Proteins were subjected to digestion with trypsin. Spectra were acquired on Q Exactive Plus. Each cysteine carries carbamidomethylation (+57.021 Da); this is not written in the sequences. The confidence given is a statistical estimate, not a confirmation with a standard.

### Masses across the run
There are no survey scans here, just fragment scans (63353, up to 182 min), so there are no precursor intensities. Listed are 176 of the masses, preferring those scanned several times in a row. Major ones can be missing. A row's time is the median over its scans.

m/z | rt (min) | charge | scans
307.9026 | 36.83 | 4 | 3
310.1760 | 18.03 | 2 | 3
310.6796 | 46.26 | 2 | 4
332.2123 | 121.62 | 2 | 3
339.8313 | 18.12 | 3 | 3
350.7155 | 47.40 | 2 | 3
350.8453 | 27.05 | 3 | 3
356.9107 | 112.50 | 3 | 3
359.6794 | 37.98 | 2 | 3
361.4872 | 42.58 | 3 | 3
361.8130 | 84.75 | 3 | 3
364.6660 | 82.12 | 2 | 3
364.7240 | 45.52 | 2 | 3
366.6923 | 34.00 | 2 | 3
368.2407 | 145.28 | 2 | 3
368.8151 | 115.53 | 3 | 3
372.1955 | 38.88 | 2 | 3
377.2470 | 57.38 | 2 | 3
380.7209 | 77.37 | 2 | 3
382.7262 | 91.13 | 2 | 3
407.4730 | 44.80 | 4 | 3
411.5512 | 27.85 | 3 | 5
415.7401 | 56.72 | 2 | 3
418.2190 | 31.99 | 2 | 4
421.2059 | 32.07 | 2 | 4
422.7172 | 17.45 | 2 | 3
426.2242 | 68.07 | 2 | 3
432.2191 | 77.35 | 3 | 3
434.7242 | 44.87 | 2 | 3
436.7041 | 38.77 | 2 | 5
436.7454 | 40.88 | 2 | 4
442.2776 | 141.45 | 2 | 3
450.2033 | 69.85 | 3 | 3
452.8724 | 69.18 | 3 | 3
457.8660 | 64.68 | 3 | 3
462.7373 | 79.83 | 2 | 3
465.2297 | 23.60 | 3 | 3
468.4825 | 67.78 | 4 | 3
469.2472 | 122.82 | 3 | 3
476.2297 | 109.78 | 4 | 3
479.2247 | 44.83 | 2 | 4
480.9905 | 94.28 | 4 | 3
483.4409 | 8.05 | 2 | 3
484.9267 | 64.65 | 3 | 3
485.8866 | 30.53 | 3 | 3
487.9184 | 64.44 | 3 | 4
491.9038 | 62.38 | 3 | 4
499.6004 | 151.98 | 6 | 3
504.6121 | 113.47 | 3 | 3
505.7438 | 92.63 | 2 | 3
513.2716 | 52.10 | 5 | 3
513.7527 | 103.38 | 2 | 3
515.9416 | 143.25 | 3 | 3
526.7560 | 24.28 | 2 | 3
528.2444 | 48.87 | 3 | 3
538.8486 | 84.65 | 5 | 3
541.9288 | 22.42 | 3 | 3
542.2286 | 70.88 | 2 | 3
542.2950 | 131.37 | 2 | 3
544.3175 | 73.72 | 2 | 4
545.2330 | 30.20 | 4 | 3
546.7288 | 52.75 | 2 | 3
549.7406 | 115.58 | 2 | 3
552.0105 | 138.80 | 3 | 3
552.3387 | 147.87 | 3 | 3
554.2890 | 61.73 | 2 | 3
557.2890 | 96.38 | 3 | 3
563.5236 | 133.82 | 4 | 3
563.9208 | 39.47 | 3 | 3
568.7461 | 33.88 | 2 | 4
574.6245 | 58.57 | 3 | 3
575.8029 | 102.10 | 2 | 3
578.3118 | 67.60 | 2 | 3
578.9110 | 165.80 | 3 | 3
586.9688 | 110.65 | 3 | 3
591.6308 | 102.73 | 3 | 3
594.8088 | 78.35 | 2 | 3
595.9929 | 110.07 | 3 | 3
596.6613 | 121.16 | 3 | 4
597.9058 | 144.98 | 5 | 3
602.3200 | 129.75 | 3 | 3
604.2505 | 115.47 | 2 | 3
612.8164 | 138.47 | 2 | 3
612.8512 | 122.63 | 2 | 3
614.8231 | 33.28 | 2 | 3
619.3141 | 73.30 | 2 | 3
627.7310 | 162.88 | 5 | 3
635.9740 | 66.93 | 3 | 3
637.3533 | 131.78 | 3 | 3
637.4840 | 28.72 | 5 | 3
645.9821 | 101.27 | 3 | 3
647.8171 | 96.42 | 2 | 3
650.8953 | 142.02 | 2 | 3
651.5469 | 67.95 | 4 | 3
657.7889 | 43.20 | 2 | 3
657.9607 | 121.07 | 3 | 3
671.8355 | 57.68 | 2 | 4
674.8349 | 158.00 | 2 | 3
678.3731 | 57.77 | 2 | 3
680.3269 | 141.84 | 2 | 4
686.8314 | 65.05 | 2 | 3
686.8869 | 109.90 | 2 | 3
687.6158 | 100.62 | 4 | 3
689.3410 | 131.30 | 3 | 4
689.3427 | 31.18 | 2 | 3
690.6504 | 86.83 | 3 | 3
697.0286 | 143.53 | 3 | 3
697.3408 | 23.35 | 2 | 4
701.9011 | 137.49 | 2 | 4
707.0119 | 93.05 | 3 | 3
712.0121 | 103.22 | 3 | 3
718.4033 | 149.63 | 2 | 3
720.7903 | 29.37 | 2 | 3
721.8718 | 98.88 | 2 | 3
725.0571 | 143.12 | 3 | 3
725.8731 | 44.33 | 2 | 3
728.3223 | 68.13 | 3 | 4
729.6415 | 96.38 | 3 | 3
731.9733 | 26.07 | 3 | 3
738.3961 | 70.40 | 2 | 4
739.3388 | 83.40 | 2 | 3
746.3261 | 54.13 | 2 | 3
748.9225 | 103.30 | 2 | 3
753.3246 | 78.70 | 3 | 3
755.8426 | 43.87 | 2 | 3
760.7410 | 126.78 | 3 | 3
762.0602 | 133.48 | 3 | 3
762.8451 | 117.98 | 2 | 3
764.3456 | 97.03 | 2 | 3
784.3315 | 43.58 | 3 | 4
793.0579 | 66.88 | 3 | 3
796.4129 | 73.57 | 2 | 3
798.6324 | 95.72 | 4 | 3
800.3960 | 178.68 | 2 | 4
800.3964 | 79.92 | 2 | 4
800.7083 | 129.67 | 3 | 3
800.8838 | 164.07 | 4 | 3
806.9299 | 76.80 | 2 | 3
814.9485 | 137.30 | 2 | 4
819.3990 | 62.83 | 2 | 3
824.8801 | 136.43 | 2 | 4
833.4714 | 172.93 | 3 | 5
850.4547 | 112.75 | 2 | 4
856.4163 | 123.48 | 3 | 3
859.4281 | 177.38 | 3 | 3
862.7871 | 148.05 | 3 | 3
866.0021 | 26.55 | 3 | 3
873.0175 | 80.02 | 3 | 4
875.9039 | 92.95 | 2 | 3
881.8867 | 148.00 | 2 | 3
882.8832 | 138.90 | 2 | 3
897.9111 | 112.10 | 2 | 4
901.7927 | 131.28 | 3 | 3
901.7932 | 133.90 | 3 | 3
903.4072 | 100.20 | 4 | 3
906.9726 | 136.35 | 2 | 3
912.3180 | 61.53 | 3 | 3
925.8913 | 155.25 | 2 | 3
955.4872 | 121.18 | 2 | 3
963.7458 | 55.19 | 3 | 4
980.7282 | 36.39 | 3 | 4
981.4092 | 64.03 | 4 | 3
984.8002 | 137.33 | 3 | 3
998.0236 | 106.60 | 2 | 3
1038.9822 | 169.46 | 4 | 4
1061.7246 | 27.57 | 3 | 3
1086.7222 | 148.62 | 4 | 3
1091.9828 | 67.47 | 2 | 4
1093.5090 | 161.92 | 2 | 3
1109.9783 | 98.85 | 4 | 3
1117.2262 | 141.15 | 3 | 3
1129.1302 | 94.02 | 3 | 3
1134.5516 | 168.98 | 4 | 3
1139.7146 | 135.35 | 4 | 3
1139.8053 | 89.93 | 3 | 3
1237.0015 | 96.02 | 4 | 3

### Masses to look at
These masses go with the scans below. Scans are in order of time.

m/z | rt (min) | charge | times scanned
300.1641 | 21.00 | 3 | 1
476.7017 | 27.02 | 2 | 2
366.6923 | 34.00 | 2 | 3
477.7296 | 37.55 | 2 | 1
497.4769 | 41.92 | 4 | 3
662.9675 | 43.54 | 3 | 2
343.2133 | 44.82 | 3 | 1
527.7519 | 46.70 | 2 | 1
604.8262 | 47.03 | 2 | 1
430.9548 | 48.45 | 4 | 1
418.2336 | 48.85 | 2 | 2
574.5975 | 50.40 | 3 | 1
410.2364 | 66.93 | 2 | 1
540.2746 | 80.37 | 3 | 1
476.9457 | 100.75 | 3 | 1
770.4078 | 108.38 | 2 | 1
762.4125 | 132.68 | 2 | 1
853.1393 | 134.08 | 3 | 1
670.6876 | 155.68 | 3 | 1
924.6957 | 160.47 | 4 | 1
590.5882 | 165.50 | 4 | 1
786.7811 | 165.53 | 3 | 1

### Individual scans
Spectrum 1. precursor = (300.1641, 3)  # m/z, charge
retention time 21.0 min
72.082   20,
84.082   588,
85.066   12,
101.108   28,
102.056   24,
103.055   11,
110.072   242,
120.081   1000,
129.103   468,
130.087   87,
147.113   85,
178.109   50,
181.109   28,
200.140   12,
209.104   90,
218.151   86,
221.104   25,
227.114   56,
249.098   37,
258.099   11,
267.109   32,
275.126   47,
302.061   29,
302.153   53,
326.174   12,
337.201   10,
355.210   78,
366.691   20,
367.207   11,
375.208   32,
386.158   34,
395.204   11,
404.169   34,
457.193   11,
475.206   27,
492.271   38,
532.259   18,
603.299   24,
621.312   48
Peptide: FKEHHAK picked at isotope +2 (prob. 0.99)
Peak identities:
72.082   20 <unassigned>,
84.082   588 <immonium K-NH3>,
85.066   12 <unassigned>,
101.108   28 <immonium K>,
102.056   24 <immonium E>,
103.055   11 <unassigned>,
110.072   242 <immonium H>,
120.081   1000 <immonium F>,
129.103   468 <y1-H2O>,
130.087   87 <y1-NH3>,
147.113   85 <y1>,
178.109   50 <y3++>,
181.109   28 <int. HA-CO>,
200.140   12 <y2-H2O>,
209.104   90 <int. HA>,
218.151   86 <y2>,
221.104   25 <unassigned>,
227.114   56 <unassigned>,
249.098   37 <int. EH-H2O>,
258.099   11 <unassigned>,
267.109   32 <int. EH>,
275.126   47 <int. HH>,
302.061   29 <unassigned>,
302.153   53 <y5-H2O++>,
326.174   12 <unassigned>,
337.201   10 <y3-H2O>,
355.210   78 <y3>,
366.691   20 <y6-NH3++>,
367.207   11 <unassigned>,
375.208   32 <y6++>,
386.158   34 <int. EHH-H2O>,
395.204   11 <int. KEH>,
404.169   34 <int. EHH>,
457.193   11 <unassigned>,
475.206   27 <int. EHHA>,
492.271   38 <y4>,
532.259   18 <unassigned>,
603.299   24 <y5-H2O>,
621.312   48 <y5>

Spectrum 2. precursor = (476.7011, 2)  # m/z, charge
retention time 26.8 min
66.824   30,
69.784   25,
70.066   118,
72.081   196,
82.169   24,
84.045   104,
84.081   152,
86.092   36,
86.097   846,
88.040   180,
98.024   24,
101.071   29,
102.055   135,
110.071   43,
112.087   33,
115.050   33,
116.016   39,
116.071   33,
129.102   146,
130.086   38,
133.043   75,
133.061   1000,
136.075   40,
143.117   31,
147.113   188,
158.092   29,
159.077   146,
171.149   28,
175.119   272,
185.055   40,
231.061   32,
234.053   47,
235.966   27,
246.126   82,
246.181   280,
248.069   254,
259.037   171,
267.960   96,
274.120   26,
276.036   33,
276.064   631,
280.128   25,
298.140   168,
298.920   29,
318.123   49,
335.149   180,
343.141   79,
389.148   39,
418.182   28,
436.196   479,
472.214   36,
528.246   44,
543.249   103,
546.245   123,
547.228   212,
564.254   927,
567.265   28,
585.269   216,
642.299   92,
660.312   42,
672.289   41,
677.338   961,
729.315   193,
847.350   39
Peptide: DCLQTCR (prob. 0.99)
Peak identities:
66.824   30 <unassigned>,
69.784   25 <unassigned>,
70.066   118 <unassigned>,
72.081   196 <unassigned>,
82.169   24 <unassigned>,
84.045   104 <immonium Q-NH3>,
84.081   152 <unassigned>,
86.092   36 <unassigned>,
86.097   846 <immonium L/I>,
88.040   180 <a1>,
98.024   24 <unassigned>,
101.071   29 <immonium Q>,
102.055   135 <unassigned>,
110.071   43 <unassigned>,
112.087   33 <immonium R-NH3>,
115.050   33 <unassigned>,
116.016   39 <unassigned>,
116.071   33 <unassigned>,
129.102   146 <unassigned>,
130.086   38 <unassigned>,
133.043   75 <immonium C(cam)>,
133.061   1000 <unassigned>,
136.075   40 <unassigned>,
143.117   31 <unassigned>,
147.113   188 <unassigned>,
158.092   29 <y1-NH3>,
159.077   146 <unassigned>,
171.149   28 <unassigned>,
175.119   272 <y1>,
185.055   40 <unassigned>,
231.061   32 <unassigned>,
234.053   47 <unassigned>,
235.966   27 <unassigned>,
246.126   82 <unassigned>,
246.181   280 <unassigned>,
248.069   254 <a2>,
259.037   171 <unassigned>,
267.960   96 <unassigned>,
274.120   26 <y4-NH3++>,
276.036   33 <unassigned>,
276.064   631 <b2>,
280.128   25 <unassigned>,
298.140   168 <unassigned>,
298.920   29 <unassigned>,
318.123   49 <y2-NH3>,
335.149   180 <y2>,
343.141   79 <unassigned>,
389.148   39 <b3>,
418.182   28 <y3-H2O>,
436.196   479 <y3>,
472.214   36 <unassigned>,
528.246   44 <unassigned>,
543.249   103 <unassigned>,
546.245   123 <y4-H2O>,
547.228   212 <y4-NH3>,
564.254   927 <y4>,
567.265   28 <unassigned>,
585.269   216 <unassigned>,
642.299   92 <unassigned>,
660.312   42 <y5-NH3>,
672.289   41 <unassigned>,
677.338   961 <y5>,
729.315   193 <unassigned>,
847.350   39 <unassigned>

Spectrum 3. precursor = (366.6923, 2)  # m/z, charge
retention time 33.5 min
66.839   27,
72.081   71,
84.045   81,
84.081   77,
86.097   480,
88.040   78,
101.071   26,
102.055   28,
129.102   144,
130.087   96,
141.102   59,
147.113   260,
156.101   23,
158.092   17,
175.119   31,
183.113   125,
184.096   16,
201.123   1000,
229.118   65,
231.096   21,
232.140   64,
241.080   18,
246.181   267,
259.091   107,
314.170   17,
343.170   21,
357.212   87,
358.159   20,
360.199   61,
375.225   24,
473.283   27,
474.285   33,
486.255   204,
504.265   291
Peptide: unidentified

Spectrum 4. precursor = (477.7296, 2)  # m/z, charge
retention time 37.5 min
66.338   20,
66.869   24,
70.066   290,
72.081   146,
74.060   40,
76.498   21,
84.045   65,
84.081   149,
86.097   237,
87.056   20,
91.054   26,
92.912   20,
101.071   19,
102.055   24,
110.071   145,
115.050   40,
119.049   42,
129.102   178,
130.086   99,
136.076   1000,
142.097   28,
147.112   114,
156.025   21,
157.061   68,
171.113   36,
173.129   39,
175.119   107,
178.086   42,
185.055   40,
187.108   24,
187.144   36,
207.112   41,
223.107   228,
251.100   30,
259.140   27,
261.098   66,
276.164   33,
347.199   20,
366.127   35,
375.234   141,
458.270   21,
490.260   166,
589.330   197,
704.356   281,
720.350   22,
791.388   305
Peptide: YSDVDVTR (prob. 0.99)
Peak identities:
66.338   20 <unassigned>,
66.869   24 <unassigned>,
70.066   290 <unassigned>,
72.081   146 <immonium V>,
74.060   40 <immonium T>,
76.498   21 <unassigned>,
84.045   65 <unassigned>,
84.081   149 <unassigned>,
86.097   237 <unassigned>,
87.056   20 <unassigned>,
91.054   26 <unassigned>,
92.912   20 <unassigned>,
101.071   19 <unassigned>,
102.055   24 <unassigned>,
110.071   145 <unassigned>,
115.050   40 <unassigned>,
119.049   42 <unassigned>,
129.102   178 <unassigned>,
130.086   99 <unassigned>,
136.076   1000 <immonium Y>,
142.097   28 <unassigned>,
147.112   114 <unassigned>,
156.025   21 <unassigned>,
157.061   68 <unassigned>,
171.113   36 <unassigned>,
173.129   39 <unassigned>,
175.119   107 <y1>,
178.086   42 <unassigned>,
185.055   40 <unassigned>,
187.108   24 <unassigned>,
187.144   36 <unassigned>,
207.112   41 <unassigned>,
223.107   228 <a2>,
251.100   30 <b2>,
259.140   27 <y2-NH3>,
261.098   66 <unassigned>,
276.164   33 <y2>,
347.199   20 <unassigned>,
366.127   35 <b3>,
375.234   141 <y3>,
458.270   21 <unassigned>,
490.260   166 <y4>,
589.330   197 <y5>,
704.356   281 <y6>,
720.350   22 <unassigned>,
791.388   305 <y7>

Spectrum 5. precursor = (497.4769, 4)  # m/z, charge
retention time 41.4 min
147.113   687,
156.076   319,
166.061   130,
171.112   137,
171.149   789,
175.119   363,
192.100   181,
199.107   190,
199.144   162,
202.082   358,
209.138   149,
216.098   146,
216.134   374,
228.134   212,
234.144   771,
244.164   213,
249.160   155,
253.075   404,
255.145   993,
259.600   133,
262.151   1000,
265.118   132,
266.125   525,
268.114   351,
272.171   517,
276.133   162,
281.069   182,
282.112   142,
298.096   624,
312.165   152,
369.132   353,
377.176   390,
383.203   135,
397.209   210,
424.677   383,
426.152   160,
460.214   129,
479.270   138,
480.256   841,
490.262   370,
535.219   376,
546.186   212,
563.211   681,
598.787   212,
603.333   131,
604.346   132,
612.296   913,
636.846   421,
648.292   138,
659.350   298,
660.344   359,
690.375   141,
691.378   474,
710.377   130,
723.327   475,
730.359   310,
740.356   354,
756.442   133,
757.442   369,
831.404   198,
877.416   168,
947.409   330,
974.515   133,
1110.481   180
Peptide: CHAGHLN[Deamidated]GVYHQGGTYSK (prob. 0.95)
Peak identities:
147.113   687 <y1>,
156.076   319 <unassigned>,
166.061   130 <unassigned>,
171.112   137 <unassigned>,
171.149   789 <unassigned>,
175.119   363 <unassigned>,
192.100   181 <unassigned>,
199.107   190 <y3++>,
199.144   162 <unassigned>,
202.082   358 <unassigned>,
209.138   149 <unassigned>,
216.098   146 <int. GGT>,
216.134   374 <y2-H2O>,
228.134   212 <unassigned>,
234.144   771 <y2>,
244.164   213 <unassigned>,
249.160   155 <unassigned>,
253.075   404 <unassigned>,
255.145   993 <unassigned>,
259.600   133 <unassigned>,
262.151   1000 <unassigned>,
265.118   132 <unassigned>,
266.125   525 <int. HAG>,
268.114   351 <unassigned>,
272.171   517 <unassigned>,
276.133   162 <unassigned>,
281.069   182 <unassigned>,
282.112   142 <b5++>,
298.096   624 <b2>,
312.165   152 <unassigned>,
369.132   353 <b3>,
377.176   390 <unassigned>,
383.203   135 <unassigned>,
397.209   210 <y3>,
424.677   383 <b8++>,
426.152   160 <b4>,
460.214   129 <unassigned>,
479.270   138 <unassigned>,
480.256   841 <unassigned>,
490.262   370 <unassigned>,
535.219   376 <a5>,
546.186   212 <unassigned>,
563.211   681 <b5>,
598.787   212 <y11++>,
603.333   131 <unassigned>,
604.346   132 <unassigned>,
612.296   913 <y6>,
636.846   421 <unassigned>,
648.292   138 <unassigned>,
659.350   298 <unassigned>,
660.344   359 <unassigned>,
690.375   141 <unassigned>,
691.378   474 <unassigned>,
710.377   130 <unassigned>,
723.327   475 <y7-NH3>,
730.359   310 <unassigned>,
740.356   354 <y7>,
756.442   133 <unassigned>,
757.442   369 <unassigned>,
831.404   198 <unassigned>,
877.416   168 <y8>,
947.409   330 <b9>,
974.515   133 <unassigned>,
1110.481   180 <b10>

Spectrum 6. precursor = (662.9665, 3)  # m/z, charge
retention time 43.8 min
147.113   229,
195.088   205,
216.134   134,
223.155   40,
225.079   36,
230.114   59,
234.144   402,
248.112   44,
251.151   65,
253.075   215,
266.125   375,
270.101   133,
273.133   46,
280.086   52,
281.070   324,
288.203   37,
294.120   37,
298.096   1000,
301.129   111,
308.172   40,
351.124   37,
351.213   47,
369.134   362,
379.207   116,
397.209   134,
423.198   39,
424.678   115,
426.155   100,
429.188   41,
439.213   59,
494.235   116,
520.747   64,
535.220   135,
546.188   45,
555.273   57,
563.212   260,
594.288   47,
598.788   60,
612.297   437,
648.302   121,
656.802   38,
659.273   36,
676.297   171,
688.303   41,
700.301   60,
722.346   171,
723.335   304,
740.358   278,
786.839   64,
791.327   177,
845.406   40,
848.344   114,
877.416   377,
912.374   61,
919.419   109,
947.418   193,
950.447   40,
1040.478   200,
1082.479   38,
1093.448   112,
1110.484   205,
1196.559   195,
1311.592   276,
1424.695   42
Same neutral mass as scan 5, at another charge, but 2 min later. Shared peaks include scan 5's b10, y1, y2, y3, y6, y7, y8 and y11++.
Peptide: CHAGHLN[Deamidated]GVYHQGGTYSK (prob. 0.99)
Peak identities:
147.113   229 <y1>,
195.088   205 <int. GH>,
216.134   134 <y2-H2O>,
223.155   40 <int. HL-CO>,
225.079   36 <unassigned>,
230.114   59 <unassigned>,
234.144   402 <y2>,
248.112   44 <unassigned>,
251.151   65 <int. HL>,
253.075   215 <unassigned>,
266.125   375 <int. HQ>,
270.101   133 <a2>,
273.133   46 <int. YH-CO>,
280.086   52 <b2-H2O>,
281.070   324 <unassigned>,
288.203   37 <unassigned>,
294.120   37 <unassigned>,
298.096   1000 <b2>,
301.129   111 <int. YH>,
308.172   40 <int. GHL>,
351.124   37 <b3-H2O>,
351.213   47 <unassigned>,
369.134   362 <b3>,
379.207   116 <int. AGHL>,
397.209   134 <y3>,
423.198   39 <int. GHLN[Deamidated]>,
424.678   115 <b8++>,
426.155   100 <b4>,
429.188   41 <int. YHQ>,
439.213   59 <y8++>,
494.235   116 <unassigned>,
520.747   64 <y9++>,
535.220   135 <a5>,
546.188   45 <unassigned>,
555.273   57 <y5>,
563.212   260 <b5>,
594.288   47 <y6-H2O>,
598.788   60 <y11++>,
612.297   437 <y6>,
648.302   121 <a6>,
656.802   38 <unassigned>,
659.273   36 <unassigned>,
676.297   171 <b6>,
688.303   41 <b12++>,
700.301   60 <unassigned>,
722.346   171 <y7-H2O>,
723.335   304 <y7-NH3>,
740.358   278 <y7>,
786.839   64 <b15-H2O++>,
791.327   177 <b7>,
845.406   40 <y16++>,
848.344   114 <b8>,
877.416   377 <y8>,
912.374   61 <b17-NH3++>,
919.419   109 <a9>,
947.418   193 <b9>,
950.447   40 <unassigned>,
1040.478   200 <y9>,
1082.479   38 <a10>,
1093.448   112 <b10-NH3>,
1110.484   205 <b10>,
1196.559   195 <y11>,
1311.592   276 <y12>,
1424.695   42 <y13>

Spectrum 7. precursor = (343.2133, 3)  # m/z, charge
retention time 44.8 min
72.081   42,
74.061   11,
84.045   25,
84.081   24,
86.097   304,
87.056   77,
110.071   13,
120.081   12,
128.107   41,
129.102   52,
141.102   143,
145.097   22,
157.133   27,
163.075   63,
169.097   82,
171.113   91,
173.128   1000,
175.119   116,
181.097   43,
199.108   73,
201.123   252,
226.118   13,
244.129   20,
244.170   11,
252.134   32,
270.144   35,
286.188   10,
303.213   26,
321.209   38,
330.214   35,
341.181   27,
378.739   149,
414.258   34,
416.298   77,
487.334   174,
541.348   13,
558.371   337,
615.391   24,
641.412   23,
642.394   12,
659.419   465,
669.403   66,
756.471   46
Peptide: SLAPTAAIKR (prob. 0.99)
Peak identities:
72.081   42 <unassigned>,
74.061   11 <immonium T>,
84.045   25 <unassigned>,
84.081   24 <immonium K-NH3>,
86.097   304 <immonium L/I>,
87.056   77 <unassigned>,
110.071   13 <unassigned>,
120.081   12 <unassigned>,
128.107   41 <unassigned>,
129.102   52 <unassigned>,
141.102   143 <int. AP-CO>,
145.097   22 <unassigned>,
157.133   27 <unassigned>,
163.075   63 <unassigned>,
169.097   82 <int. AP>,
171.113   91 <int. PT-CO>,
173.128   1000 <a2>,
175.119   116 <y1>,
181.097   43 <int. PT-H2O>,
199.108   73 <int. PT>,
201.123   252 <b2>,
226.118   13 <int. TAA-H2O>,
244.129   20 <int. TAA>,
244.170   11 <y4++>,
252.134   32 <int. APT-H2O>,
270.144   35 <int. APT>,
286.188   10 <y2-NH3>,
303.213   26 <y2>,
321.209   38 <y6-H2O++>,
330.214   35 <y6++>,
341.181   27 <int. APTA>,
378.739   149 <y7++>,
414.258   34 <y8++>,
416.298   77 <y3>,
487.334   174 <y4>,
541.348   13 <y5-NH3>,
558.371   337 <y5>,
615.391   24 <unassigned>,
641.412   23 <y6-H2O>,
642.394   12 <y6-NH3>,
659.419   465 <y6>,
669.403   66 <unassigned>,
756.471   46 <y7>

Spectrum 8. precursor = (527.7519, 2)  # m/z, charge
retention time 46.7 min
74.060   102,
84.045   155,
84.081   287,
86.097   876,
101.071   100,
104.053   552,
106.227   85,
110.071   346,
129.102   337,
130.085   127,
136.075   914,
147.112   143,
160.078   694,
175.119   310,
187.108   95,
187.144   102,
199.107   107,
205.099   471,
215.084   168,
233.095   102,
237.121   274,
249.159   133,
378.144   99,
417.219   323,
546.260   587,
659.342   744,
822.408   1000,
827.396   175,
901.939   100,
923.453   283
Peptide: MTYLEQNR (prob. 0.99)
Peak identities:
74.060   102 <immonium T>,
84.045   155 <immonium E-H2O>,
84.081   287 <unassigned>,
86.097   876 <immonium L/I>,
101.071   100 <immonium Q>,
104.053   552 <immonium M>,
106.227   85 <unassigned>,
110.071   346 <unassigned>,
129.102   337 <unassigned>,
130.085   127 <unassigned>,
136.075   914 <immonium Y>,
147.112   143 <unassigned>,
160.078   694 <unassigned>,
175.119   310 <y1>,
187.108   95 <unassigned>,
187.144   102 <unassigned>,
199.107   107 <unassigned>,
205.099   471 <a2>,
215.084   168 <b2-H2O>,
233.095   102 <b2>,
237.121   274 <unassigned>,
249.159   133 <unassigned>,
378.144   99 <b3-H2O>,
417.219   323 <y3>,
546.260   587 <y4>,
659.342   744 <y5>,
822.408   1000 <y6>,
827.396   175 <unassigned>,
901.939   100 <unassigned>,
923.453   283 <y7>

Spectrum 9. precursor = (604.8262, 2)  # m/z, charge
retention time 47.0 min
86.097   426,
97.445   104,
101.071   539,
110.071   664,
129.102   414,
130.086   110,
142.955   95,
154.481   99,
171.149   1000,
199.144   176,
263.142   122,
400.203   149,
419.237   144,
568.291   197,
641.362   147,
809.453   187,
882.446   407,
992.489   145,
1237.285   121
Peptide: VVQGKEPAHLM (prob. 0.99)
Peak identities:
86.097   426 <immonium L/I>,
97.445   104 <unassigned>,
101.071   539 <immonium Q>,
110.071   664 <immonium H>,
129.102   414 <unassigned>,
130.086   110 <unassigned>,
142.955   95 <unassigned>,
154.481   99 <unassigned>,
171.149   1000 <a2>,
199.144   176 <b2>,
263.142   122 <y2>,
400.203   149 <y3>,
419.237   144 <int. PAHL>,
568.291   197 <y5>,
641.362   147 <b6>,
809.453   187 <b8>,
882.446   407 <y8>,
992.489   145 <y9-H2O>,
1237.285   121 <unassigned>

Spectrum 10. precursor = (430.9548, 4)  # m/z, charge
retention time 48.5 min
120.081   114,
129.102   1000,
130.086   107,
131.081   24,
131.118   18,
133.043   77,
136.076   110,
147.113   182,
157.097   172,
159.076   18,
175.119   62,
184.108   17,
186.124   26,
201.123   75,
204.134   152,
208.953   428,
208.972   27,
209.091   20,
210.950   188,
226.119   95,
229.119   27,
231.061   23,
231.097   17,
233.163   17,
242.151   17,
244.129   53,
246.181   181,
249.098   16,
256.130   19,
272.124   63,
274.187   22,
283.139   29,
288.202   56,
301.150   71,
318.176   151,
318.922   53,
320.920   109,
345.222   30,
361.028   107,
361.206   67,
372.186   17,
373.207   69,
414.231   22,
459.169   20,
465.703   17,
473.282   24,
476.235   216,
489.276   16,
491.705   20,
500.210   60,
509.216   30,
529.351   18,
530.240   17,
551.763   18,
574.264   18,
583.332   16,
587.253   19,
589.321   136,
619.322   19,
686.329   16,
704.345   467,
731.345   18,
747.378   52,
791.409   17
Peptide: DKQEYEHSICINGK (prob. 0.99)
Peak identities:
120.081   114 <unassigned>,
129.102   1000 <y1-H2O>,
130.086   107 <y1-NH3>,
131.081   24 <unassigned>,
131.118   18 <unassigned>,
133.043   77 <immonium C(cam)>,
136.076   110 <immonium Y>,
147.113   182 <y1>,
157.097   172 <unassigned>,
159.076   18 <unassigned>,
175.119   62 <unassigned>,
184.108   17 <unassigned>,
186.124   26 <y2-H2O>,
201.123   75 <unassigned>,
204.134   152 <y2>,
208.953   428 <unassigned>,
208.972   27 <unassigned>,
209.091   20 <unassigned>,
210.950   188 <unassigned>,
226.119   95 <b2-H2O>,
229.119   27 <unassigned>,
231.061   23 <unassigned>,
231.097   17 <unassigned>,
233.163   17 <unassigned>,
242.151   17 <unassigned>,
244.129   53 <b2>,
246.181   181 <unassigned>,
249.098   16 <unassigned>,
256.130   19 <unassigned>,
272.124   63 <unassigned>,
274.187   22 <unassigned>,
283.139   29 <unassigned>,
288.202   56 <unassigned>,
301.150   71 <y3-NH3>,
318.176   151 <y3>,
318.922   53 <unassigned>,
320.920   109 <unassigned>,
345.222   30 <unassigned>,
361.028   107 <unassigned>,
361.206   67 <unassigned>,
372.186   17 <b3>,
373.207   69 <unassigned>,
414.231   22 <y4-NH3>,
459.169   20 <unassigned>,
465.703   17 <b7++>,
473.282   24 <unassigned>,
476.235   216 <unassigned>,
489.276   16 <unassigned>,
491.705   20 <unassigned>,
500.210   60 <b8-H2O++>,
509.216   30 <b8++>,
529.351   18 <unassigned>,
530.240   17 <unassigned>,
551.763   18 <unassigned>,
574.264   18 <y5-NH3>,
583.332   16 <unassigned>,
587.253   19 <unassigned>,
589.321   136 <unassigned>,
619.322   19 <unassigned>,
686.329   16 <unassigned>,
704.345   467 <unassigned>,
731.345   18 <unassigned>,
747.378   52 <unassigned>,
791.409   17 <y7>

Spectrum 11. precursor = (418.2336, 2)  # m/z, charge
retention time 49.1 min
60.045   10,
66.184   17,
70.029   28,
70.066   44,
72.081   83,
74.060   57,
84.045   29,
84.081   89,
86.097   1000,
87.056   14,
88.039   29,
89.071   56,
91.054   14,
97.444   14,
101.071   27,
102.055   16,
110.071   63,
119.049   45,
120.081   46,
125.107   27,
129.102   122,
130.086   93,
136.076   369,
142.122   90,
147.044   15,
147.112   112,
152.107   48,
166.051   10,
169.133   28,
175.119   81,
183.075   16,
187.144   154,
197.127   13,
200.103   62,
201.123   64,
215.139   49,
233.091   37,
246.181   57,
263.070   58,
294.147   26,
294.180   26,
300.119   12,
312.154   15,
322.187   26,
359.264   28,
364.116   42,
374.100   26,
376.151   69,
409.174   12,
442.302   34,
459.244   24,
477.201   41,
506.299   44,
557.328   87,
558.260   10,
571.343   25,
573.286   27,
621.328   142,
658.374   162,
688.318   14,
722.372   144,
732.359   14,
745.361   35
Peptide: LTDM[Oxidation]LVK (prob. 0.99)
Peak identities:
60.045   10 <unassigned>,
66.184   17 <unassigned>,
70.029   28 <unassigned>,
70.066   44 <unassigned>,
72.081   83 <immonium V>,
74.060   57 <immonium T>,
84.045   29 <unassigned>,
84.081   89 <immonium K-NH3>,
86.097   1000 <immonium L/I>,
87.056   14 <unassigned>,
88.039   29 <immonium D>,
89.071   56 <unassigned>,
91.054   14 <unassigned>,
97.444   14 <unassigned>,
101.071   27 <unassigned>,
102.055   16 <unassigned>,
110.071   63 <unassigned>,
119.049   45 <unassigned>,
120.081   46 <unassigned>,
125.107   27 <unassigned>,
129.102   122 <y1-H2O>,
130.086   93 <y1-NH3>,
136.076   369 <unassigned>,
142.122   90 <unassigned>,
147.044   15 <unassigned>,
147.112   112 <y1>,
152.107   48 <unassigned>,
166.051   10 <unassigned>,
169.133   28 <unassigned>,
175.119   81 <unassigned>,
183.075   16 <unassigned>,
187.144   154 <a2>,
197.127   13 <b2-H2O>,
200.103   62 <unassigned>,
201.123   64 <unassigned>,
215.139   49 <b2>,
233.091   37 <unassigned>,
246.181   57 <y2>,
263.070   58 <int. DM[Oxidation]>,
294.147   26 <unassigned>,
294.180   26 <unassigned>,
300.119   12 <unassigned>,
312.154   15 <b3-H2O>,
322.187   26 <unassigned>,
359.264   28 <y3>,
364.116   42 <int. TDM[Oxidation]>,
374.100   26 <unassigned>,
376.151   69 <int. DM[Oxidation]L>,
409.174   12 <unassigned>,
442.302   34 <y4-CH4SO>,
459.244   24 <unassigned>,
477.201   41 <b4>,
506.299   44 <y4>,
557.328   87 <y5-CH4SO>,
558.260   10 <unassigned>,
571.343   25 <unassigned>,
573.286   27 <unassigned>,
621.328   142 <y5>,
658.374   162 <y6-CH4SO>,
688.318   14 <unassigned>,
722.372   144 <y6>,
732.359   14 <unassigned>,
745.361   35 <unassigned>

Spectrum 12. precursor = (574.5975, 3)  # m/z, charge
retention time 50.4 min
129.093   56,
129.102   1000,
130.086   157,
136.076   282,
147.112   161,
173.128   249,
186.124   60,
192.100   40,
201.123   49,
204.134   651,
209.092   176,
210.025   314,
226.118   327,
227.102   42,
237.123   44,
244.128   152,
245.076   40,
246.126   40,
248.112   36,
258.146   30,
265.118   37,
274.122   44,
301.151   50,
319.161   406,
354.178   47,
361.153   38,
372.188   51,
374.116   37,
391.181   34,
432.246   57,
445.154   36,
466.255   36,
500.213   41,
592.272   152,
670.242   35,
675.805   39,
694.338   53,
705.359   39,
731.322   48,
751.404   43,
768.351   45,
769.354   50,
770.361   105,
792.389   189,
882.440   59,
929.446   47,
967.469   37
Compared with scan 10, the neutral mass is about 0.98 Da heavier. Recurring here: that scan's b2, b3, y1 and y2. Shifted by that mass: that scan's y3 to 319.161, y7 to 792.389.
Peptide: DKQEYEHSICIN[Deamidated]GK (prob. 0.99)
Peak identities:
129.093   56 <unassigned>,
129.102   1000 <y1-H2O>,
130.086   157 <y1-NH3>,
136.076   282 <immonium Y>,
147.112   161 <y1>,
173.128   249 <int. SI-CO>,
186.124   60 <y2-H2O>,
192.100   40 <unassigned>,
201.123   49 <int. SI>,
204.134   651 <y2>,
209.092   176 <unassigned>,
210.025   314 <unassigned>,
226.118   327 <b2-H2O>,
227.102   42 <b2-NH3>,
237.123   44 <unassigned>,
244.128   152 <b2>,
245.076   40 <unassigned>,
246.126   40 <int. IC-CO>,
248.112   36 <unassigned>,
258.146   30 <unassigned>,
265.118   37 <unassigned>,
274.122   44 <int. IC>,
301.151   50 <y3-H2O>,
319.161   406 <y3>,
354.178   47 <b3-H2O>,
361.153   38 <int. SIC>,
372.188   51 <b3>,
374.116   37 <unassigned>,
391.181   34 <unassigned>,
432.246   57 <y4>,
445.154   36 <unassigned>,
466.255   36 <unassigned>,
500.213   41 <b8-H2O++>,
592.272   152 <y5>,
670.242   35 <unassigned>,
675.805   39 <y11++>,
694.338   53 <unassigned>,
705.359   39 <y6>,
731.322   48 <y12-NH3++>,
751.404   43 <unassigned>,
768.351   45 <unassigned>,
769.354   50 <unassigned>,
770.361   105 <unassigned>,
792.389   189 <y7>,
882.440   59 <unassigned>,
929.446   47 <y8>,
967.469   37 <unassigned>

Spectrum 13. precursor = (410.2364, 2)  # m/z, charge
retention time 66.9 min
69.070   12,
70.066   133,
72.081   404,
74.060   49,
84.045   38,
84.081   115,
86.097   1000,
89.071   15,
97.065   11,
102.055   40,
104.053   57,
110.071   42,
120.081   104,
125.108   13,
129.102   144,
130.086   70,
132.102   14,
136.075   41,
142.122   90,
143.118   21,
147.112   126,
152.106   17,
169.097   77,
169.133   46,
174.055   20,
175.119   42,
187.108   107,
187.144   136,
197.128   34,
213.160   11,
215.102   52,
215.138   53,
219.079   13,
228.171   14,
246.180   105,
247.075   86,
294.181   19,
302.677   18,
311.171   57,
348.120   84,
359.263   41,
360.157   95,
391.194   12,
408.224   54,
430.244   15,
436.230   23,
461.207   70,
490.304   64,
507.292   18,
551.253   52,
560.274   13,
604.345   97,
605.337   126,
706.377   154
Relative to scan 11, the neutral mass is about 15.99 Da lighter. The peaks in common include scan 11's b2, y1, y2 and y3. Moved by the same mass: scan 11's b4 to 461.207, y4 to 490.304, y5 to 605.337, y6 to 706.377.
Peptide: LTDMLVK (prob. 0.99)
Peak identities:
69.070   12 <unassigned>,
70.066   133 <unassigned>,
72.081   404 <immonium V>,
74.060   49 <immonium T>,
84.045   38 <unassigned>,
84.081   115 <immonium K-NH3>,
86.097   1000 <immonium L/I>,
89.071   15 <unassigned>,
97.065   11 <unassigned>,
102.055   40 <unassigned>,
104.053   57 <immonium M>,
110.071   42 <unassigned>,
120.081   104 <unassigned>,
125.108   13 <unassigned>,
129.102   144 <y1-H2O>,
130.086   70 <y1-NH3>,
132.102   14 <unassigned>,
136.075   41 <unassigned>,
142.122   90 <unassigned>,
143.118   21 <unassigned>,
147.112   126 <y1>,
152.106   17 <unassigned>,
169.097   77 <unassigned>,
169.133   46 <unassigned>,
174.055   20 <unassigned>,
175.119   42 <unassigned>,
187.108   107 <unassigned>,
187.144   136 <a2>,
197.128   34 <b2-H2O>,
213.160   11 <int. LV>,
215.102   52 <unassigned>,
215.138   53 <b2>,
219.079   13 <int. DM-CO>,
228.171   14 <y2-H2O>,
246.180   105 <y2>,
247.075   86 <int. DM>,
294.181   19 <unassigned>,
302.677   18 <unassigned>,
311.171   57 <unassigned>,
348.120   84 <int. TDM>,
359.263   41 <y3>,
360.157   95 <int. DML>,
391.194   12 <unassigned>,
408.224   54 <unassigned>,
430.244   15 <unassigned>,
436.230   23 <unassigned>,
461.207   70 <b4>,
490.304   64 <y4>,
507.292   18 <unassigned>,
551.253   52 <unassigned>,
560.274   13 <unassigned>,
604.345   97 <unassigned>,
605.337   126 <y5>,
706.377   154 <y6>

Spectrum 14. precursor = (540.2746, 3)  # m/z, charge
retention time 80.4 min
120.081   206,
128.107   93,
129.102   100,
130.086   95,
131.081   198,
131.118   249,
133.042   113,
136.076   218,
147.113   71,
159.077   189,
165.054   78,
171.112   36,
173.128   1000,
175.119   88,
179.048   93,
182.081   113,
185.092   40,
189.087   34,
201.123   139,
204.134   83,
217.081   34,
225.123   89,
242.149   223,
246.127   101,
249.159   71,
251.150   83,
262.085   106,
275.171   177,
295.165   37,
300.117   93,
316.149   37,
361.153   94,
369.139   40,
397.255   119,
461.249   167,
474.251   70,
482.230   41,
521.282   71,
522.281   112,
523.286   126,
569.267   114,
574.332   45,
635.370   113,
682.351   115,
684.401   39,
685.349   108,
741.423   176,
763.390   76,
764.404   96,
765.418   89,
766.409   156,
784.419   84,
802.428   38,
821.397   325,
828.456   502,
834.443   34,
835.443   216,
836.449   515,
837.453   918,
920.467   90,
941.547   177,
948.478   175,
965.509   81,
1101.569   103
Peptide: SIDTTCISGSSLHIK (prob. 0.99)
Peak identities:
120.081   206 <unassigned>,
128.107   93 <unassigned>,
129.102   100 <y1-H2O>,
130.086   95 <y1-NH3>,
131.081   198 <unassigned>,
131.118   249 <unassigned>,
133.042   113 <immonium C(cam)>,
136.076   218 <unassigned>,
147.113   71 <y1>,
159.077   189 <unassigned>,
165.054   78 <unassigned>,
171.112   36 <unassigned>,
173.128   1000 <a2>,
175.119   88 <unassigned>,
179.048   93 <unassigned>,
182.081   113 <unassigned>,
185.092   40 <unassigned>,
189.087   34 <unassigned>,
201.123   139 <b2>,
204.134   83 <unassigned>,
217.081   34 <unassigned>,
225.123   89 <unassigned>,
242.149   223 <unassigned>,
246.127   101 <unassigned>,
249.159   71 <unassigned>,
251.150   83 <unassigned>,
262.085   106 <unassigned>,
275.171   177 <unassigned>,
295.165   37 <unassigned>,
300.117   93 <unassigned>,
316.149   37 <b3>,
361.153   94 <int. CIS>,
369.139   40 <unassigned>,
397.255   119 <y3>,
461.249   167 <unassigned>,
474.251   70 <unassigned>,
482.230   41 <unassigned>,
521.282   71 <unassigned>,
522.281   112 <unassigned>,
523.286   126 <unassigned>,
569.267   114 <unassigned>,
574.332   45 <unassigned>,
635.370   113 <unassigned>,
682.351   115 <unassigned>,
684.401   39 <y6>,
685.349   108 <unassigned>,
741.423   176 <y7>,
763.390   76 <unassigned>,
764.404   96 <unassigned>,
765.418   89 <unassigned>,
766.409   156 <unassigned>,
784.419   84 <unassigned>,
802.428   38 <unassigned>,
821.397   325 <unassigned>,
828.456   502 <y8>,
834.443   34 <unassigned>,
835.443   216 <unassigned>,
836.449   515 <unassigned>,
837.453   918 <unassigned>,
920.467   90 <unassigned>,
941.547   177 <y9>,
948.478   175 <unassigned>,
965.509   81 <unassigned>,
1101.569   103 <y10>

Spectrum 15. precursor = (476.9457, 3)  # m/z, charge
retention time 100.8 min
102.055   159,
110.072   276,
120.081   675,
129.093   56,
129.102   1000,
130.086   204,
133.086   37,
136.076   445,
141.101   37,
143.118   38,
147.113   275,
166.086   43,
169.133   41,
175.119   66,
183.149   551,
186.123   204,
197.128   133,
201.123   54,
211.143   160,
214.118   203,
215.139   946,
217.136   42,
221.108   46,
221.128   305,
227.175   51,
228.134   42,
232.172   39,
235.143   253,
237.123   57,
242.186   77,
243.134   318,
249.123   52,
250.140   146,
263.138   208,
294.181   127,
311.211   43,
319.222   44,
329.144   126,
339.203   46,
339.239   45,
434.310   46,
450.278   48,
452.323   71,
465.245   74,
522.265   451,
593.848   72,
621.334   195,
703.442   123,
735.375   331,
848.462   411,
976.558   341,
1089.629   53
Peptide: LEPLKLNVGGNFK (prob. 0.99)
Peak identities:
102.055   159 <immonium E>,
110.072   276 <unassigned>,
120.081   675 <immonium F>,
129.093   56 <unassigned>,
129.102   1000 <y1-H2O>,
130.086   204 <y1-NH3>,
133.086   37 <unassigned>,
136.076   445 <unassigned>,
141.101   37 <unassigned>,
143.118   38 <unassigned>,
147.113   275 <y1>,
166.086   43 <unassigned>,
169.133   41 <unassigned>,
175.119   66 <unassigned>,
183.149   551 <int. PL-CO>,
186.123   204 <int. NV-CO>,
197.128   133 <unassigned>,
201.123   54 <unassigned>,
211.143   160 <int. PL>,
214.118   203 <int. NV>,
215.139   946 <a2>,
217.136   42 <unassigned>,
221.108   46 <unassigned>,
221.128   305 <unassigned>,
227.175   51 <unassigned>,
228.134   42 <int. LN>,
232.172   39 <unassigned>,
235.143   253 <unassigned>,
237.123   57 <unassigned>,
242.186   77 <int. LK>,
243.134   318 <b2>,
249.123   52 <unassigned>,
250.140   146 <unassigned>,
263.138   208 <unassigned>,
294.181   127 <y2>,
311.211   43 <unassigned>,
319.222   44 <unassigned>,
329.144   126 <unassigned>,
339.203   46 <unassigned>,
339.239   45 <int. PLK>,
434.310   46 <unassigned>,
450.278   48 <unassigned>,
452.323   71 <int. PLKL>,
465.245   74 <y4>,
522.265   451 <y5>,
593.848   72 <y11++>,
621.334   195 <y6>,
703.442   123 <unassigned>,
735.375   331 <y7>,
848.462   411 <y8>,
976.558   341 <y9>,
1089.629   53 <y10>

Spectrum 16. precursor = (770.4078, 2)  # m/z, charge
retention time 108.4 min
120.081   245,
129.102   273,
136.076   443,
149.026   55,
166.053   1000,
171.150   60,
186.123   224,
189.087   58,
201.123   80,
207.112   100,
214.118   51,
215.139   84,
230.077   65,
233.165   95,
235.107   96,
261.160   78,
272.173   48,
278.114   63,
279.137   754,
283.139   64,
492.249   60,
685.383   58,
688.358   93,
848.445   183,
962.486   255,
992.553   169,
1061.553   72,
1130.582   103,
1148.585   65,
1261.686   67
Peptide: STGKPTLYNVSLIM[Oxidation] (prob. 0.99)
Peak identities:
120.081   245 <unassigned>,
129.102   273 <unassigned>,
136.076   443 <immonium Y>,
149.026   55 <unassigned>,
166.053   1000 <y1>,
171.150   60 <unassigned>,
186.123   224 <int. GK>,
189.087   58 <b2>,
201.123   80 <int. SL>,
207.112   100 <unassigned>,
214.118   51 <int. NV>,
215.139   84 <y2-CH4SO>,
230.077   65 <unassigned>,
233.165   95 <unassigned>,
235.107   96 <unassigned>,
261.160   78 <unassigned>,
272.173   48 <unassigned>,
278.114   63 <int. YN>,
279.137   754 <y2>,
283.139   64 <unassigned>,
492.249   60 <unassigned>,
685.383   58 <b7>,
688.358   93 <int. PTLYNV>,
848.445   183 <b8>,
962.486   255 <b9>,
992.553   169 <unassigned>,
1061.553   72 <b10>,
1130.582   103 <b11-H2O>,
1148.585   65 <b11>,
1261.686   67 <b12>

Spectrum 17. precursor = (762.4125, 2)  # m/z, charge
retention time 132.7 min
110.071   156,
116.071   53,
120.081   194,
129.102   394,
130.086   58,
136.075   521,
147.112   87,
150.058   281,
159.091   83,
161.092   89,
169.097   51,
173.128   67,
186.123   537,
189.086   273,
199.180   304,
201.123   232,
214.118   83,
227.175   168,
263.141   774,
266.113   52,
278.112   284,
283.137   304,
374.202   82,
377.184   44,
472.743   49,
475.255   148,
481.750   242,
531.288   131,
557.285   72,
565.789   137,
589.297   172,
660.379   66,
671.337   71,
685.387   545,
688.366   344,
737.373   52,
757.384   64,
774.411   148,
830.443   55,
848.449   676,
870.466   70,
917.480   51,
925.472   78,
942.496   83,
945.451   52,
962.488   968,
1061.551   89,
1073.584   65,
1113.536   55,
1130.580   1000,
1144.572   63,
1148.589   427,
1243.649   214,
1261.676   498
Compared with scan 16, the neutral mass is about 15.99 Da lighter. The peaks in common include that scan's b2, b7, b8, b9, b10, b11 and b12. Shifted by that mass: that scan's y1 to 150.058, y2 to 263.141.
Peptide: STGKPTLYNVSLIM (prob. 0.99)
Peak identities:
110.071   156 <unassigned>,
116.071   53 <unassigned>,
120.081   194 <unassigned>,
129.102   394 <unassigned>,
130.086   58 <unassigned>,
136.075   521 <immonium Y>,
147.112   87 <unassigned>,
150.058   281 <y1>,
159.091   83 <unassigned>,
161.092   89 <a2>,
169.097   51 <unassigned>,
173.128   67 <int. SL-CO>,
186.123   537 <int. GK>,
189.086   273 <b2>,
199.180   304 <int. LI-CO>,
201.123   232 <int. SL>,
214.118   83 <int. NV>,
227.175   168 <int. LI>,
263.141   774 <y2>,
266.113   52 <unassigned>,
278.112   284 <int. YN>,
283.137   304 <unassigned>,
374.202   82 <b4>,
377.184   44 <unassigned>,
472.743   49 <b9-H2O++>,
475.255   148 <int. PTLY>,
481.750   242 <b9++>,
531.288   131 <b10++>,
557.285   72 <unassigned>,
565.789   137 <b11-H2O++>,
589.297   172 <int. PTLYN>,
660.379   66 <unassigned>,
671.337   71 <unassigned>,
685.387   545 <b7>,
688.366   344 <int. PTLYNV>,
737.373   52 <unassigned>,
757.384   64 <unassigned>,
774.411   148 <unassigned>,
830.443   55 <b8-H2O>,
848.449   676 <b8>,
870.466   70 <unassigned>,
917.480   51 <unassigned>,
925.472   78 <unassigned>,
942.496   83 <unassigned>,
945.451   52 <unassigned>,
962.488   968 <b9>,
1061.551   89 <b10>,
1073.584   65 <unassigned>,
1113.536   55 <unassigned>,
1130.580   1000 <b11-H2O>,
1144.572   63 <unassigned>,
1148.589   427 <b11>,
1243.649   214 <unassigned>,
1261.676   498 <b12>

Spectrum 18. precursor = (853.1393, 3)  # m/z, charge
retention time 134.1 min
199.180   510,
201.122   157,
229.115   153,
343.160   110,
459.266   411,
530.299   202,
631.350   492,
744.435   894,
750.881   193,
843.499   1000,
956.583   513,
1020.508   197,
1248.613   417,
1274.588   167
Peptide: IIGTNNIKDITDSDVIVITAGVQR picked at isotope +2 (prob. 0.85)
Peak identities:
199.180   510 <a2>,
201.122   157 <int. DI-CO>,
229.115   153 <int. DI>,
343.160   110 <unassigned>,
459.266   411 <y4>,
530.299   202 <y5>,
631.350   492 <y6>,
744.435   894 <y7>,
750.881   193 <b14++>,
843.499   1000 <y8>,
956.583   513 <y9>,
1020.508   197 <unassigned>,
1248.613   417 <unassigned>,
1274.588   167 <unassigned>

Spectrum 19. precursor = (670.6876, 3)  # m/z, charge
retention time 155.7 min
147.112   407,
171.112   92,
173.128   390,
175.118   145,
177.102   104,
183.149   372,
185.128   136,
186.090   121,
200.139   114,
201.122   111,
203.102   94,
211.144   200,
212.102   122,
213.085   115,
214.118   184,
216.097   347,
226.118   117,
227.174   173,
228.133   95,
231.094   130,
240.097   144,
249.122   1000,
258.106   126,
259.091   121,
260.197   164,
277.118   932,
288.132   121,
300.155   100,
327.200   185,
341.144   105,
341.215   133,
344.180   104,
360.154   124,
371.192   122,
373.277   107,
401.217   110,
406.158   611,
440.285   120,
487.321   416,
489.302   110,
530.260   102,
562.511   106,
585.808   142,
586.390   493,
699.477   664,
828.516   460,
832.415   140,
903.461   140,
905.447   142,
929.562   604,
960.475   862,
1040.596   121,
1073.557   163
Peptide: FEELGFTEQTELVNLIK (prob. 0.99)
Peak identities:
147.112   407 <y1>,
171.112   92 <int. LG>,
173.128   390 <unassigned>,
175.118   145 <unassigned>,
177.102   104 <unassigned>,
183.149   372 <unassigned>,
185.128   136 <unassigned>,
186.090   121 <unassigned>,
200.139   114 <int. NL-CO>,
201.122   111 <unassigned>,
203.102   94 <int. TE-CO>,
211.144   200 <unassigned>,
212.102   122 <unassigned>,
213.085   115 <int. TE-H2O>,
214.118   184 <int. VN>,
216.097   347 <unassigned>,
226.118   117 <unassigned>,
227.174   173 <int. LI>,
228.133   95 <int. NL>,
231.094   130 <int. TE>,
240.097   144 <int. EQ-H2O>,
249.122   1000 <a2>,
258.106   126 <int. EQ>,
259.091   121 <int. EE>,
260.197   164 <y2>,
277.118   932 <b2>,
288.132   121 <unassigned>,
300.155   100 <int. ELG>,
327.200   185 <int. LVN>,
341.144   105 <unassigned>,
341.215   133 <int. NLI>,
344.180   104 <int. TEL>,
360.154   124 <unassigned>,
371.192   122 <unassigned>,
373.277   107 <y3>,
401.217   110 <unassigned>,
406.158   611 <b3>,
440.285   120 <int. LVNL>,
487.321   416 <y4>,
489.302   110 <unassigned>,
530.260   102 <unassigned>,
562.511   106 <unassigned>,
585.808   142 <unassigned>,
586.390   493 <y5>,
699.477   664 <y6>,
828.516   460 <y7>,
832.415   140 <unassigned>,
903.461   140 <unassigned>,
905.447   142 <unassigned>,
929.562   604 <y8>,
960.475   862 <unassigned>,
1040.596   121 <y9-NH3>,
1073.557   163 <unassigned>

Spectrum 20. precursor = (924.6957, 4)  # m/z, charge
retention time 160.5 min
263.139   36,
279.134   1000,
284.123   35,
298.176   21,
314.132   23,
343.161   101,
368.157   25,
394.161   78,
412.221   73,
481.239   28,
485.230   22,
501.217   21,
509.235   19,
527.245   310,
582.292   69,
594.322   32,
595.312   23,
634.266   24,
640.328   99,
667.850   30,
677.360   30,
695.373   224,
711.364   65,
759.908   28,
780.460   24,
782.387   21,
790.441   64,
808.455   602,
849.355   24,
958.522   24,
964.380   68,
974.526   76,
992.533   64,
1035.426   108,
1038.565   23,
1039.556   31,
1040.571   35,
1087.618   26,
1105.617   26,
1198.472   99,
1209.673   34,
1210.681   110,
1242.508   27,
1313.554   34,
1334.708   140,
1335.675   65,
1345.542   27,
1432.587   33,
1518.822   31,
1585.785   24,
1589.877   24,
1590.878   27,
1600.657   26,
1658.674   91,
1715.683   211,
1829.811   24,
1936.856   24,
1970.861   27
Peptide: TITHELLPSINDIAAIGPESFYATNDHYFADPY (prob. 0.90)
Peak identities:
263.139   36 <unassigned>,
279.134   1000 <y2>,
284.123   35 <int. GPE>,
298.176   21 <b3-H2O>,
314.132   23 <int. PES>,
343.161   101 <int. IND>,
368.157   25 <int. THE>,
394.161   78 <y3>,
412.221   73 <int. PSIN>,
481.239   28 <int. ITHE>,
485.230   22 <unassigned>,
501.217   21 <unassigned>,
509.235   19 <unassigned>,
527.245   310 <int. PSIND>,
582.292   69 <b5>,
594.322   32 <unassigned>,
595.312   23 <unassigned>,
634.266   24 <unassigned>,
640.328   99 <int. PSINDI>,
667.850   30 <b12++>,
677.360   30 <b6-H2O>,
695.373   224 <b6>,
711.364   65 <unassigned>,
759.908   28 <b14++>,
780.460   24 <a7>,
782.387   21 <unassigned>,
790.441   64 <b7-H2O>,
808.455   602 <b7>,
849.355   24 <unassigned>,
958.522   24 <unassigned>,
964.380   68 <unassigned>,
974.526   76 <b9-H2O>,
992.533   64 <b9>,
1035.426   108 <unassigned>,
1038.565   23 <unassigned>,
1039.556   31 <unassigned>,
1040.571   35 <unassigned>,
1087.618   26 <b10-H2O>,
1105.617   26 <b10>,
1198.472   99 <unassigned>,
1209.673   34 <unassigned>,
1210.681   110 <unassigned>,
1242.508   27 <y10>,
1313.554   34 <y11>,
1334.708   140 <b12>,
1335.675   65 <unassigned>,
1345.542   27 <unassigned>,
1432.587   33 <unassigned>,
1518.822   31 <b14>,
1585.785   24 <unassigned>,
1589.877   24 <b15>,
1590.878   27 <b15 isotope>,
1600.657   26 <unassigned>,
1658.674   91 <unassigned>,
1715.683   211 <unassigned>,
1829.811   24 <unassigned>,
1936.856   24 <unassigned>,
1970.861   27 <unassigned>

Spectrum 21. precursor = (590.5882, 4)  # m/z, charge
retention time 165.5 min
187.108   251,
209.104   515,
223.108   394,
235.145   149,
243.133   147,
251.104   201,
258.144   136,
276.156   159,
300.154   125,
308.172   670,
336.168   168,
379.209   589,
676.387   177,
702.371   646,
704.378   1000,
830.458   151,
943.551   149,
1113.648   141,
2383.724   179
Peptide: AHVAPDLLSVLEGLLKPDTIEK picked at isotope +1 (prob. 0.90)
Peak identities:
187.108   251 <int. SV>,
209.104   515 <b2>,
223.108   394 <unassigned>,
235.145   149 <unassigned>,
243.133   147 <int. LE>,
251.104   201 <unassigned>,
258.144   136 <y2-H2O>,
276.156   159 <y2>,
300.154   125 <int. LEG>,
308.172   670 <b3>,
336.168   168 <unassigned>,
379.209   589 <b4>,
676.387   177 <unassigned>,
702.371   646 <y6>,
704.378   1000 <b7>,
830.458   151 <y7>,
943.551   149 <y8>,
1113.648   141 <y10>,
2383.724   179 <unassigned>

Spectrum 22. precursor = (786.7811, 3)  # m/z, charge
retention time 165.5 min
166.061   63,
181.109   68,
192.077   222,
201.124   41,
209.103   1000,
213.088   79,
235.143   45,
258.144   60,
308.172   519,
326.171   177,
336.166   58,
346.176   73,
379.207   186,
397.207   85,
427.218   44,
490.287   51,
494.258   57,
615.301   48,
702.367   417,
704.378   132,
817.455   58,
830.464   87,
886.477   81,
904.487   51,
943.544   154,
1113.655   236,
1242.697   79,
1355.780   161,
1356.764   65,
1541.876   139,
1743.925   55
Peptide: AHVAPDLLSVLEGLLKPDTIEK (prob. 0.99)
Peak identities:
166.061   63 <unassigned>,
181.109   68 <a2>,
192.077   222 <unassigned>,
201.124   41 <int. LS>,
209.103   1000 <b2>,
213.088   79 <int. PD>,
235.143   45 <unassigned>,
258.144   60 <y2-H2O>,
308.172   519 <b3>,
326.171   177 <int. PDL>,
336.166   58 <unassigned>,
346.176   73 <unassigned>,
379.207   186 <b4>,
397.207   85 <int. APDL>,
427.218   44 <int. PDTI>,
490.287   51 <y4>,
494.258   57 <unassigned>,
615.301   48 <unassigned>,
702.367   417 <y6>,
704.378   132 <b7>,
817.455   58 <b8>,
830.464   87 <y7>,
886.477   81 <b9-H2O>,
904.487   51 <b9>,
943.544   154 <y8>,
1113.655   236 <y10>,
1242.697   79 <y11>,
1355.780   161 <y12>,
1356.764   65 <unassigned>,
1541.876   139 <y14>,
1743.925   55 <unassigned>

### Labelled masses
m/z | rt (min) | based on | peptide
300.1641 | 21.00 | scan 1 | FKEHHAK picked at isotope +2
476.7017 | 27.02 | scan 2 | DCLQTCR
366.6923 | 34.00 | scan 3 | no label
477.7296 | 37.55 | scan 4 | YSDVDVTR
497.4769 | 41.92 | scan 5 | CHAGHLN[Deamidated]GVYHQGGTYSK
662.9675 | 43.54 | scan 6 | CHAGHLN[Deamidated]GVYHQGGTYSK
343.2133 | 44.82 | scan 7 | SLAPTAAIKR
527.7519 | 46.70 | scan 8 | MTYLEQNR
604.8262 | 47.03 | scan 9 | VVQGKEPAHLM
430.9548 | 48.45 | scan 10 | DKQEYEHSICINGK
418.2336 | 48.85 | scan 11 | LTDM[Oxidation]LVK
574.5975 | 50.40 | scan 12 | DKQEYEHSICIN[Deamidated]GK
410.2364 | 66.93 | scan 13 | LTDMLVK
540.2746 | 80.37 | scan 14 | SIDTTCISGSSLHIK
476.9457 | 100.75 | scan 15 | LEPLKLNVGGNFK
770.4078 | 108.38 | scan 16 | STGKPTLYNVSLIM[Oxidation]
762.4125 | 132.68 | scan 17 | STGKPTLYNVSLIM
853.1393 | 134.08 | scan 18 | IIGTNNIKDITDSDVIVITAGVQR picked at isotope +2
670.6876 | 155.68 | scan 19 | FEELGFTEQTELVNLIK
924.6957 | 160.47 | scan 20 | TITHELLPSINDIAAIGPESFYATNDHYFADPY
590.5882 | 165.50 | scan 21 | AHVAPDLLSVLEGLLKPDTIEK picked at isotope +1
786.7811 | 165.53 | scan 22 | AHVAPDLLSVLEGLLKPDTIEK